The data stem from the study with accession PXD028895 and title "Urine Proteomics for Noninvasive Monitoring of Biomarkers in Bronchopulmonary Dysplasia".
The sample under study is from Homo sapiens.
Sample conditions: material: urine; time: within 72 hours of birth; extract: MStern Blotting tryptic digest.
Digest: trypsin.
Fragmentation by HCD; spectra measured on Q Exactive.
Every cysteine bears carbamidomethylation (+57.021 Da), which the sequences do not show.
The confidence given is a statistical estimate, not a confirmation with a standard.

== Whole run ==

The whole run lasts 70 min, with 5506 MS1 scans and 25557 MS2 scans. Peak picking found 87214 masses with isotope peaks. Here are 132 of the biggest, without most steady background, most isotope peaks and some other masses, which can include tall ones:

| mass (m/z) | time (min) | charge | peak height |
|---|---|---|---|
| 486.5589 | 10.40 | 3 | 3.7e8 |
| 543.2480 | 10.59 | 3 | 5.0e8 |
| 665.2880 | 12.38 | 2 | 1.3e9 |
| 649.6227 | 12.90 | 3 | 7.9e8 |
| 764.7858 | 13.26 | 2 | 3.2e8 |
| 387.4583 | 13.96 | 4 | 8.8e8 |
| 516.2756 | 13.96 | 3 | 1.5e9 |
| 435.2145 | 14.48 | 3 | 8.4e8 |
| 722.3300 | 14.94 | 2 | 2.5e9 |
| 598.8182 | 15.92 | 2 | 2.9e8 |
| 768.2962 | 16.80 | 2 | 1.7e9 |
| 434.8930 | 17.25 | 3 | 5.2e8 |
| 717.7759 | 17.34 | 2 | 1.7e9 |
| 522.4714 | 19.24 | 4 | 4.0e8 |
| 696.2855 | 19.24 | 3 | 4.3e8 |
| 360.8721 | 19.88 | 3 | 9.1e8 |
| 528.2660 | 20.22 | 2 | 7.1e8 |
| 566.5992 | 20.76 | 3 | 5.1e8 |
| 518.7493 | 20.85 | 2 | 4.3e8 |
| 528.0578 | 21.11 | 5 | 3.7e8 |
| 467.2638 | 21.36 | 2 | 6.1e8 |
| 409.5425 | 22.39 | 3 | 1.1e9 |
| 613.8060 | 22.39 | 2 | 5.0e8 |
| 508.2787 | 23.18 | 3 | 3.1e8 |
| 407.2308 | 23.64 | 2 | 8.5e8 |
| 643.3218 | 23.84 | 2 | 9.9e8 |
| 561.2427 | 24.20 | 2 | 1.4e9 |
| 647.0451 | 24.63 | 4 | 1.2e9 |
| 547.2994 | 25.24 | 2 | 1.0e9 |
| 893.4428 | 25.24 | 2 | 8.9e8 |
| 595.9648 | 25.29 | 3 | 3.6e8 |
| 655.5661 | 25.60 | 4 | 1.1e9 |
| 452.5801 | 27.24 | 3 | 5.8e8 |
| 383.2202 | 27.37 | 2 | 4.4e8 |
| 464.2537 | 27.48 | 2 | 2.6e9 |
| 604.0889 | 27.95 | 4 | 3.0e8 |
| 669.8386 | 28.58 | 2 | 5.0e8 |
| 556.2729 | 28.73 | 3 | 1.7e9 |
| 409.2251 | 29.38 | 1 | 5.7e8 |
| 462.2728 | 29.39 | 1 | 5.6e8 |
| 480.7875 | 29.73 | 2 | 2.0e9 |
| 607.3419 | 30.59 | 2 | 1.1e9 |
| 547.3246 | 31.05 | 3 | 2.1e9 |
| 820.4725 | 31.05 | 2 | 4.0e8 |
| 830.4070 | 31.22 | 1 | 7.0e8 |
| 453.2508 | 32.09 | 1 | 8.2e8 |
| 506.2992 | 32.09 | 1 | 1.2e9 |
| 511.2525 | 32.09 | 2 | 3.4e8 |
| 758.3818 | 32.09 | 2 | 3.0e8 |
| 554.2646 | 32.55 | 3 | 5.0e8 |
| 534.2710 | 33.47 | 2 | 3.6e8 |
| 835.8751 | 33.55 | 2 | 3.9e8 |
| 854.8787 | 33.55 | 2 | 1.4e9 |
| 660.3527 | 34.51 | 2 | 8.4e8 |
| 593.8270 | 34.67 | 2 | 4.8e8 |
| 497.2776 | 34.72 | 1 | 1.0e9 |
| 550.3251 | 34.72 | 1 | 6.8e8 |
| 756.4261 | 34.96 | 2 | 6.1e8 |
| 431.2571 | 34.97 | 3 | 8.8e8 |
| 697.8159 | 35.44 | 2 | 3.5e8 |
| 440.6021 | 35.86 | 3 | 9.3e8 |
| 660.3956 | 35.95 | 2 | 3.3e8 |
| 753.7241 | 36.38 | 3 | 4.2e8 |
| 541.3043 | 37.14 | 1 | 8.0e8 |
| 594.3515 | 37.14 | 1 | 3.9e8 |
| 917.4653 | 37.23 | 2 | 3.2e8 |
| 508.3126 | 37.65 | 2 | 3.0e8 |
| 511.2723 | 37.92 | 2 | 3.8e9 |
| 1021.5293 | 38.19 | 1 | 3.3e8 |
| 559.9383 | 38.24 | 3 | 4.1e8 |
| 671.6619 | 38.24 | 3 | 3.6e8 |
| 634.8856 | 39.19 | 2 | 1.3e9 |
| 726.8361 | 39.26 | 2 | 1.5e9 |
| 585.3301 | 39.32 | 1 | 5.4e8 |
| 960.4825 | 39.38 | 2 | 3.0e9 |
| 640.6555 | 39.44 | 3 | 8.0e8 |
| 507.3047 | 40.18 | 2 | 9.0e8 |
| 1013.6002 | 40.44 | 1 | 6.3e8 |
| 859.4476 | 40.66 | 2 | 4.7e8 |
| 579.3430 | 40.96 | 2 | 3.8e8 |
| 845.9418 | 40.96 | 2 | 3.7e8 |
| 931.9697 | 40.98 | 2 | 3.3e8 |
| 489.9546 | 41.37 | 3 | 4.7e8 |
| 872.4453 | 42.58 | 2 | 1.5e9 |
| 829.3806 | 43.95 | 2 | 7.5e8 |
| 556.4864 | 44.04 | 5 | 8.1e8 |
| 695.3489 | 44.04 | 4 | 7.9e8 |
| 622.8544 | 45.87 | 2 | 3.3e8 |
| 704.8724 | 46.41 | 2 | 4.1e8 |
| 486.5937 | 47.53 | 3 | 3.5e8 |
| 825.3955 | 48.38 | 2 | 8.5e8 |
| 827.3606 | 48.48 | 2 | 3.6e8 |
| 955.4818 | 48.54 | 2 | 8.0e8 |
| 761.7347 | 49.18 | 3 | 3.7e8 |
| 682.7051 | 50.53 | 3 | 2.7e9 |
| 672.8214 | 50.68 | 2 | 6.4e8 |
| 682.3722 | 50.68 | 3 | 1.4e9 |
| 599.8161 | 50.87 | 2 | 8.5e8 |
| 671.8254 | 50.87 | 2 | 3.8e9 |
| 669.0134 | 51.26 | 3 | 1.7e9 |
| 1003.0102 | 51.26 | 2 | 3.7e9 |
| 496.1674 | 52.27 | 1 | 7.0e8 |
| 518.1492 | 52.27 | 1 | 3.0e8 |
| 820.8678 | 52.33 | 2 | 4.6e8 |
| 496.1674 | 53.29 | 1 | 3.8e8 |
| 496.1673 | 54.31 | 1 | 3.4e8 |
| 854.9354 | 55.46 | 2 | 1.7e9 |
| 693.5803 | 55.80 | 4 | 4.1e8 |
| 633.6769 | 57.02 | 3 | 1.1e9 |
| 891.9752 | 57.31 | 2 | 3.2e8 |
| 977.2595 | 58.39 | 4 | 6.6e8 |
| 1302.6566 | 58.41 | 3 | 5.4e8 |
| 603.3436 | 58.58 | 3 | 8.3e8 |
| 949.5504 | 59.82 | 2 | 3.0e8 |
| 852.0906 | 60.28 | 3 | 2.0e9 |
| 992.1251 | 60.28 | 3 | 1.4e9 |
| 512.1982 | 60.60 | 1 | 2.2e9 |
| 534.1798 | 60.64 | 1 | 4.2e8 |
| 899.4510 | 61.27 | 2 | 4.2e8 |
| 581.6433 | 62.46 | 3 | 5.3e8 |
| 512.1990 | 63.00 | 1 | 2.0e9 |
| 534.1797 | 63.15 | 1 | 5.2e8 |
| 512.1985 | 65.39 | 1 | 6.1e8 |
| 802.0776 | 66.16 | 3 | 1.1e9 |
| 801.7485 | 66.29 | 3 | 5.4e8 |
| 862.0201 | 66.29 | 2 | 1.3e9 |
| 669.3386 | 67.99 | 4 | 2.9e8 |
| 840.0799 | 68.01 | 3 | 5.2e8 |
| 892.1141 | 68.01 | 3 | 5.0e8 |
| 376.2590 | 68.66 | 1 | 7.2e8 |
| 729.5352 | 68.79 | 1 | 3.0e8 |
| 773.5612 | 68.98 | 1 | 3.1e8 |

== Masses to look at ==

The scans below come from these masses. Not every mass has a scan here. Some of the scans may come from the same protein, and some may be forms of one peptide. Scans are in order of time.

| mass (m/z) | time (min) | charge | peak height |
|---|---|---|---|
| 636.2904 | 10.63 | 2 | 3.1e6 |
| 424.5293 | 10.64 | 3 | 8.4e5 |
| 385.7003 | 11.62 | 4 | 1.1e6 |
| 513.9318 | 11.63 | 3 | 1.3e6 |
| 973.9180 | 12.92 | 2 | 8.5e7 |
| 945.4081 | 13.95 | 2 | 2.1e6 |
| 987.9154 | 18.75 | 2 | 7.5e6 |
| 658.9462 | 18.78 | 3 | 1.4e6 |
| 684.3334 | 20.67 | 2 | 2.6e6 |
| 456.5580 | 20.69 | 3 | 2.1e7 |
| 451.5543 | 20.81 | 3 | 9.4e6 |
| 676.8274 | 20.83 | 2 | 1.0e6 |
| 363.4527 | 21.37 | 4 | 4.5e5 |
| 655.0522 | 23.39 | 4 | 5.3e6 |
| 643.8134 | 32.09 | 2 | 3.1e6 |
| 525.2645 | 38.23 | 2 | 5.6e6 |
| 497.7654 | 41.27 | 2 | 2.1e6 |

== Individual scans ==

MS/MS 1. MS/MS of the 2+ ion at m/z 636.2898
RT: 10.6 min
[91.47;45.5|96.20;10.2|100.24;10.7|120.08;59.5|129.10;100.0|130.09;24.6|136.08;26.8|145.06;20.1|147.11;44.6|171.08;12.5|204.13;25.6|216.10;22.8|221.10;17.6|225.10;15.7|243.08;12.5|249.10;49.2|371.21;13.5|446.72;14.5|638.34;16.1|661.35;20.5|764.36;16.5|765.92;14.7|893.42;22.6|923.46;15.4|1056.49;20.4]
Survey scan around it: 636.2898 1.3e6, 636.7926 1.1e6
Possible sequences:
- SGAYEKTDTDGK, probability 0.99
Matched peaks:
- y1-H2O+, 129.10
- y1+, 147.11
- Y immonium, 136.08
- y2+, 204.13
- y1-NH3+, 130.09
- b3+, 216.10
- y8+, 893.42
- y9+, 1056.49
- b2+, 145.06
- y7+, 764.36

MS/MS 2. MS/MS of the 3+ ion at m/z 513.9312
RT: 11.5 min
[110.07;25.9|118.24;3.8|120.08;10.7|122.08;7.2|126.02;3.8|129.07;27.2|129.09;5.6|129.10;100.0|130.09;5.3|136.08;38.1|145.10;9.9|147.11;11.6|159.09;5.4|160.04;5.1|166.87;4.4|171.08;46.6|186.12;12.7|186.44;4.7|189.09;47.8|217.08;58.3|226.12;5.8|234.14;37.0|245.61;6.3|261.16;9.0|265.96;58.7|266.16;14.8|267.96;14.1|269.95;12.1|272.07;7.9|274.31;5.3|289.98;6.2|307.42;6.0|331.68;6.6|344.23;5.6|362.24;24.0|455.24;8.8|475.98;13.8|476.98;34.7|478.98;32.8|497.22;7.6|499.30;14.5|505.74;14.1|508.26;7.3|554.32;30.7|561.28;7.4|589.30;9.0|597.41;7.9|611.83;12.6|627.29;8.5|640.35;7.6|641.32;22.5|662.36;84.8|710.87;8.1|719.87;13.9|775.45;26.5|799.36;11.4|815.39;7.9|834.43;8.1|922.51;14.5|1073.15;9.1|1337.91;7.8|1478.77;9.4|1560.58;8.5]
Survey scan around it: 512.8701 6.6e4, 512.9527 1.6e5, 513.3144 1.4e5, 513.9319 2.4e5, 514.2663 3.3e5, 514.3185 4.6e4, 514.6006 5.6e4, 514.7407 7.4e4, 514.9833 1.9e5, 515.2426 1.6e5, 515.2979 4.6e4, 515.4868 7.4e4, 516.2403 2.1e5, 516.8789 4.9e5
Possible sequences:
- TDTDGKFLYHKSK, probability 0.99
Matched peaks:
- y1-H2O+, 129.10
- y5+, 662.36
- b2+, 217.08
- a2+, 189.09
- Y immonium, 136.08
- y2+, 234.14
- y9++, 554.32
- y6+, 775.45
- H immonium, 110.07
- y3+, 362.24
- internal-HK, 266.16
- y4+, 499.30
- y7+, 922.51
- y12++, 719.87
- internal-GK, 186.12
- y10++, 611.83
- y1+, 147.11
- F immonium, 120.08
- y12-H2O++, 710.87
- internal-FLYH, 561.28
- precursor-NH3+++, 508.26
- y5++, 331.68
- y3-H2O+, 344.23
- y1-NH3+, 130.09

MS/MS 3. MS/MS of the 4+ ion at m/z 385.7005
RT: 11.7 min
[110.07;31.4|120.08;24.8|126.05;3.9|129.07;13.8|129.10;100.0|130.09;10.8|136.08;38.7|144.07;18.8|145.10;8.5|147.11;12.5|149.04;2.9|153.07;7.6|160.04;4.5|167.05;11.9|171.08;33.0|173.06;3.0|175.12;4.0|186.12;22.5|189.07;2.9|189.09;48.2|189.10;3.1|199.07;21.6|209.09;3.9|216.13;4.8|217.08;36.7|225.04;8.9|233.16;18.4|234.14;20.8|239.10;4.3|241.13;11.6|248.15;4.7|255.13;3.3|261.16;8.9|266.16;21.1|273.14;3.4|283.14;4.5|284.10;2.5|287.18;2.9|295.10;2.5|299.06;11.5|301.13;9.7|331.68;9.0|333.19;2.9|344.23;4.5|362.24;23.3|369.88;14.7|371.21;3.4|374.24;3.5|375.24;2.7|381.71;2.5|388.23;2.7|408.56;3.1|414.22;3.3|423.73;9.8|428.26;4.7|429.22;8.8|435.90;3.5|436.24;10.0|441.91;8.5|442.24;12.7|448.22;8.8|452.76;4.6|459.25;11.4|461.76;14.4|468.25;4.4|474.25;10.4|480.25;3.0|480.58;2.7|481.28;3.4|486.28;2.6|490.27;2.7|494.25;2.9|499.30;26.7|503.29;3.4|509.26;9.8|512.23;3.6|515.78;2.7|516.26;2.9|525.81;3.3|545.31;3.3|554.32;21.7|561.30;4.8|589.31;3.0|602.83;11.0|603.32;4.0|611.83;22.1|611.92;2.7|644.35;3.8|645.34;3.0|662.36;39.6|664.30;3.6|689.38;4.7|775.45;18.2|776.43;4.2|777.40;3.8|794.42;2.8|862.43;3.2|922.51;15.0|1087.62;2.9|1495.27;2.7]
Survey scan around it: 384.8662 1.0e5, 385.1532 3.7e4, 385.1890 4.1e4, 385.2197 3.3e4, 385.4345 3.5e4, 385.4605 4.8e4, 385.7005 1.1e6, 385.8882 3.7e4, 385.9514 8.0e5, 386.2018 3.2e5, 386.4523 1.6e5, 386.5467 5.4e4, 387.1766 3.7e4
The same neutral mass as scan 2, in a different charge state and at about the same time. Recurring here: scan 2's y3+, y4+, y5+, y5++, y6+, y7+, y9++ and y10++.
Possible sequences:
- TDTDGKFLYHKSK, probability 0.99
Matched peaks:
- y1-H2O+, 129.10
- a2+, 189.09
- y5+, 662.36
- Y immonium, 136.08
- b2+, 217.08
- H immonium, 110.07
- y4+, 499.30
- F immonium, 120.08
- y3+, 362.24
- internal-GK, 186.12
- y10++, 611.83
- y9++, 554.32
- b2-H2O+, 199.07
- internal-HK, 266.16
- y2+, 234.14
- internal-FL-CO, 233.16
- y6+, 775.45
- y7+, 922.51
- y9+++, 369.88
- y7++, 461.76
- y11+++ M+1, 442.24
- y1+, 147.11
- y10-H2O++, 602.83
- y1-NH3+, 130.09
- b6-NH3++, 301.13
- y5++, 331.68
- internal-FL, 261.16
- internal-DGKF, 448.22
- internal-YHK, 429.22
- y11+++, 441.91
- y2-H2O+, 216.13
- y7-H2O++, 452.76
- y3-H2O+, 344.23
- y10-NH3++, 603.32
- y5-H2O+, 644.35
- y9-H2O++, 545.31
- y8++, 525.81
- internal-DG, 173.06
- y12+++, 480.25
- internal-GKF, 333.19
- y6++, 388.23

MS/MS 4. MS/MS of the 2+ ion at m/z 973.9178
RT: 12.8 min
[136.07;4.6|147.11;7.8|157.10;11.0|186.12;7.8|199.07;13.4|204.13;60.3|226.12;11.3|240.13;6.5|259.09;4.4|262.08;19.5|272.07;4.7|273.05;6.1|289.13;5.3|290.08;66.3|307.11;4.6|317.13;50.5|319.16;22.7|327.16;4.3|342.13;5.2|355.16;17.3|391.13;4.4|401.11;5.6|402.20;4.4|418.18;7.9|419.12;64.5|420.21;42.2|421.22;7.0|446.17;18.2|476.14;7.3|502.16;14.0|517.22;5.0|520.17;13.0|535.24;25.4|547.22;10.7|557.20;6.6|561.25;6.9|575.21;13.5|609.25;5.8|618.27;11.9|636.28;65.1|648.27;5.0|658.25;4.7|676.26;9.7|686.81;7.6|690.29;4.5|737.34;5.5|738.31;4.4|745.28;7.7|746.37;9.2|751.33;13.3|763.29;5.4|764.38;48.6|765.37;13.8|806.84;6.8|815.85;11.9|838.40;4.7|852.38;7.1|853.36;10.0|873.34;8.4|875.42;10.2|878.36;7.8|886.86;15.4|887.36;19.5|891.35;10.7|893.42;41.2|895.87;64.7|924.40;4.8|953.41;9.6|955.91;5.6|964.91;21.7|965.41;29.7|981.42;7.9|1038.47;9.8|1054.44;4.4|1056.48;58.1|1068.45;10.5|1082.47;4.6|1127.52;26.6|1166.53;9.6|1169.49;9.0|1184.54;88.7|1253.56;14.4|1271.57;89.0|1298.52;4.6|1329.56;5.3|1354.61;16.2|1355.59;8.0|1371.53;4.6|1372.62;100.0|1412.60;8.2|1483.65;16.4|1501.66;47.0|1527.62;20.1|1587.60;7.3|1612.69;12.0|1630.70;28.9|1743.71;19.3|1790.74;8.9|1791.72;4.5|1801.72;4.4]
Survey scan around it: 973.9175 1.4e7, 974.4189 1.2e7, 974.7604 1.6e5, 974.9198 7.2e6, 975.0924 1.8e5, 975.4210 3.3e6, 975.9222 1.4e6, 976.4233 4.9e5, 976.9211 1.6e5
Relative to scan 1, this peptide measures about 675.26 Da heavier. Shared peaks include that scan's y1+, y2+, y7+, y8+ and y9+. Shifted by that mass: scan 1's b3+ to 891.35 (b9+ here).
Possible sequences:
- GVCEETSGAYEKTDTDGK, probability 0.99
Matched peaks:
- y13+, 1372.62
- y12+, 1271.57
- y11+, 1184.54
- internal-CE, 290.08
- y6+, 636.28
- y16++, 895.87
- internal-CEE, 419.12
- y2+, 204.13
- y9+, 1056.48
- b3+, 317.13
- y7+, 764.38
- y14+, 1501.66
- y4+, 420.21
- y8+, 893.42
- precursor-H2O++ M+1, 965.41
- y15+, 1630.70
- y10+, 1127.52
- y5+, 535.24
- y3+, 319.16
- precursor-H2O++, 964.91
- b14+, 1527.62
- y16-NH3++, 887.36
- internal-CE-CO, 262.08
- b16+, 1743.71
- b4+, 446.17
- y14-H2O+, 1483.65
- y13-H2O+, 1354.61
- y16-H2O++, 886.86
- y12-H2O+, 1253.56
- b5+, 575.21
- y14++, 751.33
- internal-CEET, 520.17
- y15-H2O+, 1612.69
- y6-H2O+, 618.27
- y15++, 815.85
- b2+, 157.10
- b9+, 891.35
- a5+, 547.22
- y9-H2O+, 1038.47
- b6+, 676.26
- y11-H2O+, 1166.53
- y16+, 1790.74
- b9-H2O+, 873.34
- b13+, 1412.60
- y13-NH3+, 1355.59
- a4+, 418.18
- y1+, 147.11
- y2-H2O+, 186.12
- b7-H2O+, 745.28
- y13++, 686.81
- b5-H2O+, 557.20
- internal-CEE-H2O, 401.11
- b7+, 763.29
- a3+, 289.13
- a6+, 648.27
- y5-H2O+, 517.22
- internal-CE-H2O, 272.07
- b6-H2O+, 658.25
- Y immonium, 136.07
- internal-EE, 259.09
- y4-H2O+, 402.20

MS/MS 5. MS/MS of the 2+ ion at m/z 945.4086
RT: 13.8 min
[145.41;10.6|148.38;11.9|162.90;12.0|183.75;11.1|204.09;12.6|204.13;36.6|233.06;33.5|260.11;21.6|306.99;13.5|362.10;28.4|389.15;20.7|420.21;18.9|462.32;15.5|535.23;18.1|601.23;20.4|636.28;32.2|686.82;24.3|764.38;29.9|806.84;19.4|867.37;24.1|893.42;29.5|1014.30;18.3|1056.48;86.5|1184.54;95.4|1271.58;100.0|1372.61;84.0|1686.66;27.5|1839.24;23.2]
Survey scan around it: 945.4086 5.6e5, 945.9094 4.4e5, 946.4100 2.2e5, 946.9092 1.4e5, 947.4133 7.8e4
Relative to scan 4, this peptide measures about 57.02 Da lighter. Recurring here: scan 4's y6+, y7+, y8+, y9+, y11+, y12+, y13+ and y13++. Moved by the same mass: scan 4's b3+ to 260.11 (b2+ here), b4+ to 389.15 (b3+ here), b16+ to 1686.66 (b15+ here).
Possible sequences:
- VCEETSGAYEKTDTDGK, probability 0.99
Matched peaks:
- y12+, 1271.58
- y11+, 1184.54
- y9+, 1056.48
- y13+, 1372.61
- y2+, 204.13
- y6+, 636.28
- y7+, 764.38
- y8+, 893.42
- b15+, 1686.66
- y13++, 686.82
- b2+, 260.11
- b3+, 389.15
- b5-H2O+, 601.23
- y15-H2O++, 806.84
- y4+, 420.21
- y5+, 535.23

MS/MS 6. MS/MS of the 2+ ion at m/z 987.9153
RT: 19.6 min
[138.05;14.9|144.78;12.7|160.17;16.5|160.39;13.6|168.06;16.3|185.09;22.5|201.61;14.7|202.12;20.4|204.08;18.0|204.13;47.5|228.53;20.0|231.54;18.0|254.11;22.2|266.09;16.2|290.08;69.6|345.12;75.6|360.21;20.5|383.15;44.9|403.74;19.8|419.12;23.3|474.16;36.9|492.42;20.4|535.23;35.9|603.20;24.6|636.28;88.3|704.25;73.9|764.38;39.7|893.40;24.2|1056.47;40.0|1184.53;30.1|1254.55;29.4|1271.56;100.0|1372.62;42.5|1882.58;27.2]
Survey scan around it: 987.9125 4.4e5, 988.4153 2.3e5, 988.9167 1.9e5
Relative to scan 4, the neutral mass is about 27.99 Da heavier. Shared peaks include that scan's y2+, y5+, y6+, y7+, y9+, y11+, y12+ and y13+. Shifted by that mass: that scan's b2+ to 185.09, b3+ to 345.12, b4+ to 474.16, b5+ to 603.20, b6+ to 704.25.
Possible sequences:
- [Formyl]-GVCEETSGAYEKTDTDGK, probability 0.90
Matched peaks:
- y12+, 1271.56
- y6+, 636.28
- b3+, 345.12
- b6+, 704.25
- internal-CE, 290.08
- y2+, 204.13
- y13+, 1372.62
- y9+, 1056.47
- y7+, 764.38
- b4+, 474.16
- y5+, 535.23
- y11+, 1184.53
- y12-NH3+, 1254.55
- b5+, 603.20
- internal-CEE, 419.12
- b2+, 185.09

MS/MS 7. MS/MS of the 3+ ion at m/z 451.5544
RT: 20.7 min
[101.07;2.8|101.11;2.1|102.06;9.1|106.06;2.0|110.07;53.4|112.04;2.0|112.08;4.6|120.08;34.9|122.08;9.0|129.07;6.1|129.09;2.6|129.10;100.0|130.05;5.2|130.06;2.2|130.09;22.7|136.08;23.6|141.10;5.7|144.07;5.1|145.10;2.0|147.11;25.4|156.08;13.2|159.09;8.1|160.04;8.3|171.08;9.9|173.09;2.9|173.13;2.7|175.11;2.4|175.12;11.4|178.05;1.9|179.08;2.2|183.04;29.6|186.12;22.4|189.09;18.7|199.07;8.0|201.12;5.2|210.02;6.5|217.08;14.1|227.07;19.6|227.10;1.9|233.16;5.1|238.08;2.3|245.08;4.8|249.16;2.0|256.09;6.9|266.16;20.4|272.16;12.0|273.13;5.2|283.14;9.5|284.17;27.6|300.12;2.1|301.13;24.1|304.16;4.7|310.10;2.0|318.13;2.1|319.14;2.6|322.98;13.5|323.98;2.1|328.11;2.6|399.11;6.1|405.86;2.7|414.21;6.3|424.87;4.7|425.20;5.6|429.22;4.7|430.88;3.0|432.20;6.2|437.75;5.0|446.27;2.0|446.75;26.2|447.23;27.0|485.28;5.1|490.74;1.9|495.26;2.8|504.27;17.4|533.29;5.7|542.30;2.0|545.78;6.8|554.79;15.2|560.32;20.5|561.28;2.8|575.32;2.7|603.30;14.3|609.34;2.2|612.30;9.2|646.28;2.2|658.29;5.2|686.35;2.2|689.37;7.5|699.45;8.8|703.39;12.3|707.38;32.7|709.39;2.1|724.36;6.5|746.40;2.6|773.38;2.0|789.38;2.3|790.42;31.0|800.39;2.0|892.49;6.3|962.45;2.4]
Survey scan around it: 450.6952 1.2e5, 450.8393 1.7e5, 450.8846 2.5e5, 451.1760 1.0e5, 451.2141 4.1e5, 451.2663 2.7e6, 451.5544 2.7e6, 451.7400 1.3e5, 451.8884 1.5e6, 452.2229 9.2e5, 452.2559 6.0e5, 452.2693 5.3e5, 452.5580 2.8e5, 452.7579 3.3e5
Possible sequences:
- [Formyl]-TDTDGKFLYHK, probability 0.85
- T[Formyl]DTDGKFLYHK, probability 0.05
Positional isomers that this scan does not fully resolve.
Matched peaks, taking the likeliest candidate:
- y1-H2O+, 129.10
- H immonium, 110.07
- F immonium, 120.08
- y5+, 707.38
- y2+, 284.17
- y3+, 447.23
- y7++, 446.75
- y1+, 147.11
- internal-YH, 301.13
- Y immonium, 136.08
- y1-NH3+, 130.09
- internal-GK, 186.12
- y4+, 560.32
- y2-H2O+, 266.16
- b2-H2O+, 227.07
- y8++, 504.27
- y9++, 554.79
- y10-H2O++, 603.30
- a2+, 217.08
- y10++, 612.30
- a1+, 102.06
- y9-H2O++, 545.78
- y7+, 892.49
- internal-LYH, 414.21
- internal-YH-CO, 273.13
- b1+, 130.05
- b2+, 245.08
- y3-H2O+, 429.22
- y8-H2O++, 495.26
- internal-FLYH, 561.28
- b3-H2O+, 328.11
- K immonium, 101.11
- a3+, 318.13
- internal-GKFL, 446.27

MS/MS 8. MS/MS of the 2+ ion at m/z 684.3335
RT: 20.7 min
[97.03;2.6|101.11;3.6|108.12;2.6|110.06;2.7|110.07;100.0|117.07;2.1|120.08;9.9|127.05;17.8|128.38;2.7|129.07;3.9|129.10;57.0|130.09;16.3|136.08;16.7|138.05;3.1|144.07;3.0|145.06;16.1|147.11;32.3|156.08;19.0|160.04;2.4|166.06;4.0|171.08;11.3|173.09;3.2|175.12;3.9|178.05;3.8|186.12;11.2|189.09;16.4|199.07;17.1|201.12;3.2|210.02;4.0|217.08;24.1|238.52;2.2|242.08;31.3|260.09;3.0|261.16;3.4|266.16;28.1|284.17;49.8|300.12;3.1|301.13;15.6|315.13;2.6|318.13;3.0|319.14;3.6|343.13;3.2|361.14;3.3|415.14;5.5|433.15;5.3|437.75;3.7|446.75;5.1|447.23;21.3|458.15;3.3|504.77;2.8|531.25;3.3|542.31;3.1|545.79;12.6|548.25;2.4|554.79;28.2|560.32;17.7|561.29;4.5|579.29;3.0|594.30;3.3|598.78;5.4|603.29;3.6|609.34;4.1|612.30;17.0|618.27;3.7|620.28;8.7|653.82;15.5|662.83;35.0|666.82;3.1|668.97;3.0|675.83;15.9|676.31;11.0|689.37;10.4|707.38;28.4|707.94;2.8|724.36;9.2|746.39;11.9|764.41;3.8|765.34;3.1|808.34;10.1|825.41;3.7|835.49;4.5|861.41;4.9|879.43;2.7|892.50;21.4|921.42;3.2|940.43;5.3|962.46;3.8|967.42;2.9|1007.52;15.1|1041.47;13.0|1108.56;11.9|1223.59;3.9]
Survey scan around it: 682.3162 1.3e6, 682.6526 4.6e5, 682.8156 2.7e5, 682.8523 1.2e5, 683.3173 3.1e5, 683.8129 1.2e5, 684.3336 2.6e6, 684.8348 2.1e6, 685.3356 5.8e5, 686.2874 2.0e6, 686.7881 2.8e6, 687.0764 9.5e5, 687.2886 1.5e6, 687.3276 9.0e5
Against scan 7, the neutral mass is about 15.01 Da heavier. Recurring here: scan 7's y2+, y3+, y4+, y5+, y7+, y7++, y9++ and y10++. Shifted by that mass: scan 7's b1+ to 145.06, b2+ to 260.09.
Possible sequences:
- [Carbamyl]-TDTDGKFLYHK, probability 0.90
Matched peaks:
- H immonium, 110.07
- y1-H2O+, 129.10
- y2+, 284.17
- y1+, 147.11
- b2-H2O+, 242.08
- y5+, 707.38
- y9++, 554.79
- y2-H2O+, 266.16
- internal-DT, 217.08
- y7+, 892.50
- y3+, 447.23
- y4+, 560.32
- internal-DT-H2O, 199.07
- y10++, 612.30
- Y immonium, 136.08
- internal-DT-CO, 189.09
- y1-NH3+, 130.09
- b1+, 145.06
- precursor-NH3++, 675.83
- internal-YH, 301.13
- y8+, 1007.52
- y9-H2O++, 545.79
- y9+, 1108.56
- internal-GK, 186.12
- b7+, 808.34
- F immonium, 120.08
- y7++, 446.75
- y6+, 835.49
- y10+, 1223.59
- K immonium, 101.11
- y10-H2O++, 603.29
- internal-FL, 261.16
- b3+, 361.14
- b4-H2O+, 458.15
- b3-H2O+, 343.13
- b8+, 921.42
- y4-H2O+, 542.31
- b2+, 260.09
- a1+, 117.07

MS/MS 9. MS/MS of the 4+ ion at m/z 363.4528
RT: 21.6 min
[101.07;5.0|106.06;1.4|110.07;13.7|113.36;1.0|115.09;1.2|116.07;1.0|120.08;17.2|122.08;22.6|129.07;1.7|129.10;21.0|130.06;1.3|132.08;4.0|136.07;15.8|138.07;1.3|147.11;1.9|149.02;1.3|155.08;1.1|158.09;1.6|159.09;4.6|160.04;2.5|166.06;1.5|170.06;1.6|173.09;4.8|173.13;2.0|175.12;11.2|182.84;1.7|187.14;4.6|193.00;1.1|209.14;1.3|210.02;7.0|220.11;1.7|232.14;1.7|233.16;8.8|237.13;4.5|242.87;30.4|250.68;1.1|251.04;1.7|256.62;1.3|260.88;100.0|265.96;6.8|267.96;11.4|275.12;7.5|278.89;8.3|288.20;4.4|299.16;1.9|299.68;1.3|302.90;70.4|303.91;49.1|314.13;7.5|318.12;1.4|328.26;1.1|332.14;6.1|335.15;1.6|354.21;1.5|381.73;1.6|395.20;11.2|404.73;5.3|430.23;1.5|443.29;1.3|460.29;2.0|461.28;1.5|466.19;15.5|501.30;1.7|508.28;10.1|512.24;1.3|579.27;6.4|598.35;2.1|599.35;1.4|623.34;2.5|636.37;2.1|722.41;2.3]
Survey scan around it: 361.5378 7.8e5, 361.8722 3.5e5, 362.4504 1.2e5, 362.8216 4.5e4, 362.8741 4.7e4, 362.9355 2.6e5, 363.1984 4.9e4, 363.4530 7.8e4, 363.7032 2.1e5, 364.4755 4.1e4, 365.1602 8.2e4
Possible sequences:
- HHGPTITAKLYGR, probability 0.99
Matched peaks:
- Y immonium, 136.07
- H immonium, 110.07
- y3+, 395.20
- y1+, 175.12
- y4+, 508.28
- b2+, 275.12
- b3-H2O+, 314.13
- b3+, 332.14
- y7++, 404.73
- y5+, 636.37
- y2+, 232.14
- y1-NH3+, 158.09
- y6++, 354.21
- y8++, 461.28
- b5-H2O+, 512.24
- b5-H2O++, 256.62
- b2++, 138.07

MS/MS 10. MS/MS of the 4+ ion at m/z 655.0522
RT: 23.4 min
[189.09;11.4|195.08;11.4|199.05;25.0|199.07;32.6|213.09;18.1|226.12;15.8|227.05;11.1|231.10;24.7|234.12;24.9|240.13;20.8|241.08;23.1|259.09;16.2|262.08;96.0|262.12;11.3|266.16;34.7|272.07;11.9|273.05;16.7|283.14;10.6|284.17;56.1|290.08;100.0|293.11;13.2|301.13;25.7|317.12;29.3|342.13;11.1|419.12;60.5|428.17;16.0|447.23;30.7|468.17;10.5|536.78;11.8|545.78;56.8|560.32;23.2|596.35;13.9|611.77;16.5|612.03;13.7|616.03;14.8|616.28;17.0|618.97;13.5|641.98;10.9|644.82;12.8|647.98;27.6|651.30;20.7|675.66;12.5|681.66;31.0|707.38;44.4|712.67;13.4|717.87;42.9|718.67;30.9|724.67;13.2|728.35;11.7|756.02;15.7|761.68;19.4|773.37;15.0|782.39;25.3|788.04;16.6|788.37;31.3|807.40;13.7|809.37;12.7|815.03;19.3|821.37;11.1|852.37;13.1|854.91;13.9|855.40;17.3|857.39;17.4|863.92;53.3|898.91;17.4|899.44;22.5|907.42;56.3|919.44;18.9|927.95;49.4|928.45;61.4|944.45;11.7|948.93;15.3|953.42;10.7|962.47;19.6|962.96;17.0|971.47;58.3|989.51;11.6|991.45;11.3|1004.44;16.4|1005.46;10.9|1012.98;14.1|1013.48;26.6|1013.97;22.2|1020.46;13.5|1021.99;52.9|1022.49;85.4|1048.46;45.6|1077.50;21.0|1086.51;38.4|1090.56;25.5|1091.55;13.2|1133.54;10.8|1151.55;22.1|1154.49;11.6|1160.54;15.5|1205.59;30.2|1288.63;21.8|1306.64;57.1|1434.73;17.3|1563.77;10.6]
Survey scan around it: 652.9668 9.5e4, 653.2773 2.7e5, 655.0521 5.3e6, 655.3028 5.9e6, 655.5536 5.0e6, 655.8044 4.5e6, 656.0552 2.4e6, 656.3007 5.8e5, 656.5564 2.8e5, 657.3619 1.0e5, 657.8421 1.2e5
Compared with scan 4, this peptide measures about 670.36 Da heavier. Recurring here: scan 4's b3+. Shifted by that mass: that scan's y3+ to 989.51 (y8+ here), y4+ to 1090.56 (y9+ here), y5+ to 1205.59 (y10+ here), y6+ to 1306.64 (y11+ here), y7+ to 1434.73 (y12+ here).
Possible sequences:
- GVCEETSGAYEKTDTD[Dehydrated]GKFLYHK, probability 0.75
- GVCEETSGAYEKTDT[Dehydrated]DGKFLYHK, probability 0.10
Positional isomers that this scan does not fully resolve.
Matched peaks, taking the likeliest candidate:
- internal-CE, 290.08
- internal-CE-CO, 262.08
- y18++ M+1, 1022.49
- y16++ M+1, 928.45
- internal-CEE, 419.12
- y17++, 971.47
- y11+, 1306.64
- y9++, 545.78
- y2+, 284.17
- y14++, 863.92
- y18++, 1021.99
- y16++, 927.95
- y5+, 707.38
- y12++, 717.87
- y19++, 1086.51
- y2-H2O+, 266.16
- internal-TD[Dehydrated], 199.07
- y18+++, 681.66
- y3+, 447.23
- y10+, 1205.59
- b3+, 317.12
- y17+++, 647.98
- y18-NH3++, 1013.48
- internal-YH, 301.13
- y9+, 1090.56
- y13++, 782.39
- internal-ET, 231.10
- y4+, 560.32
- internal-EE-H2O, 241.08
- y15++, 899.44
- y11-H2O+, 1288.63
- y19-H2O++, 1077.50
- y17-H2O++, 962.47
- y16-NH3++, 919.44
- internal-ET-H2O, 213.09
- y14-NH3++, 855.40
- y12+, 1434.73
- y17-NH3++, 962.96
- y21++++ M+1, 616.28
- internal-EE, 259.09
- y21++++, 616.03
- y18-H2O++, 1012.98
- y16+++, 618.97
- y19+++, 724.67
- internal-YE, 293.11
- y11-H2O++, 644.82
- internal-CE-H2O, 272.07
- y9-H2O++, 536.78
- y8+, 989.51
- internal-TS, 189.09
- y13+, 1563.77
- internal-D[Dehydrated]GK, 283.14

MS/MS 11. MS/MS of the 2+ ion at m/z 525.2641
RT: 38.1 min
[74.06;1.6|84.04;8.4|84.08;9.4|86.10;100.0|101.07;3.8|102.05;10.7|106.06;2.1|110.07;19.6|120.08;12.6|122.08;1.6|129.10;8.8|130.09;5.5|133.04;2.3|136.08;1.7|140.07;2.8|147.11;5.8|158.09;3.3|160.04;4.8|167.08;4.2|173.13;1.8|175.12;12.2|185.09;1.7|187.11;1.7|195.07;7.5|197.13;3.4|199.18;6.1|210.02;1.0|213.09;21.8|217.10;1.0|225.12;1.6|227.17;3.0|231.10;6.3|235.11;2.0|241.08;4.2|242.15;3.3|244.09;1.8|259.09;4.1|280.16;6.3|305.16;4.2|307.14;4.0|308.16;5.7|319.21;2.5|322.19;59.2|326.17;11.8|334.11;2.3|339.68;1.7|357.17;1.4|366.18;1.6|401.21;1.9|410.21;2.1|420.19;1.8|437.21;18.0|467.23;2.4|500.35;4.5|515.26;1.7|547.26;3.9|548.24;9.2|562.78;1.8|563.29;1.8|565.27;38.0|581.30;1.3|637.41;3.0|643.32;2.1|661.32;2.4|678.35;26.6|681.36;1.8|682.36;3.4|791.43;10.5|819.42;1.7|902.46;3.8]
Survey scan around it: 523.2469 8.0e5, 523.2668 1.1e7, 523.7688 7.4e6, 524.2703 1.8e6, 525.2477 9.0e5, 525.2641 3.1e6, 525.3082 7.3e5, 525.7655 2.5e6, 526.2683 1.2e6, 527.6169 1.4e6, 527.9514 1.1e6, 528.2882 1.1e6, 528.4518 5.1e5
Possible sequences:
- [Formyl]-ETLLQDFR, probability 0.70
- ET[Formyl]LLQDFR, probability 0.20
Positional isomers that this scan does not fully resolve.
Matched peaks, taking the likeliest candidate:
- L/I immonium, 86.10
- y2+, 322.19
- y4+, 565.27
- y5+, 678.35
- y3+, 437.21
- F immonium, 120.08
- y1+, 175.12
- E immonium, 102.05
- y6+, 791.43
- y4-NH3+, 548.24
- E-H2O immonium, 84.04
- a2+, 231.10
- internal-LL-CO, 199.18
- b2-H2O+, 241.08
- y2-NH3+, 305.16
- b2+, 259.09
- y4-H2O+, 547.26
- Q immonium, 101.07
- y1-NH3+, 158.09
- internal-LQ, 242.15
- internal-LL, 227.17
- y5-NH3+, 661.32
- internal-QD, 244.09
- y3-NH3+, 420.19
- y5++, 339.68
- T immonium, 74.06
- internal-LQD, 357.17

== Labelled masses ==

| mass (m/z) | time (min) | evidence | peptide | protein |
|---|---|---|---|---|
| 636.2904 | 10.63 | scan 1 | SGAYEKTDTDGK | AMBP |
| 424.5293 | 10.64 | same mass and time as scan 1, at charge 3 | SGAYEKTDTDGK | AMBP |
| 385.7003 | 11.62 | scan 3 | TDTDGKFLYHKSK | AMBP |
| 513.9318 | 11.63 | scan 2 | TDTDGKFLYHKSK | AMBP |
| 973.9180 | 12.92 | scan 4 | GVCEETSGAYEKTDTDGK | AMBP |
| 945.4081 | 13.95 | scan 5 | VCEETSGAYEKTDTDGK | AMBP |
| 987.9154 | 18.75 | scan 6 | [Formyl]-GVCEETSGAYEKTDTDGK | AMBP |
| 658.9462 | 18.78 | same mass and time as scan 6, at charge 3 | [Formyl]-GVCEETSGAYEKTDTDGK | AMBP |
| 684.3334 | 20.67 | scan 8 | [Carbamyl]-TDTDGKFLYHK | AMBP |
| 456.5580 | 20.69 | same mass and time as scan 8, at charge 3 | [Carbamyl]-TDTDGKFLYHK | AMBP |
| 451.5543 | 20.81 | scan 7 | [Formyl]-TDTDGKFLYHK (site uncertain) | AMBP |
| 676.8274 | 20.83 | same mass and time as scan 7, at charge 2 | [Formyl]-TDTDGKFLYHK (site uncertain) | AMBP |
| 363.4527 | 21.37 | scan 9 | HHGPTITAKLYGR | AMBP |
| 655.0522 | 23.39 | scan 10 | GVCEETSGAYEKTDTD[Dehydrated]GKFLYHK (site uncertain) | AMBP |
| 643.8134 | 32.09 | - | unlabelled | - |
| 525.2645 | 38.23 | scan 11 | [Formyl]-ETLLQDFR (site uncertain) | AMBP |
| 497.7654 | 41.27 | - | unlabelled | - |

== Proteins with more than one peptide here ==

- Scans 1, 2, 3, 4, 5, 6, 7, 8, 9, 10 and 11: 8 peptides of Protein AMBP (AMBP, P02760). These scans cover residues 89-113, 141-153 and 159-166 of its 352 residues.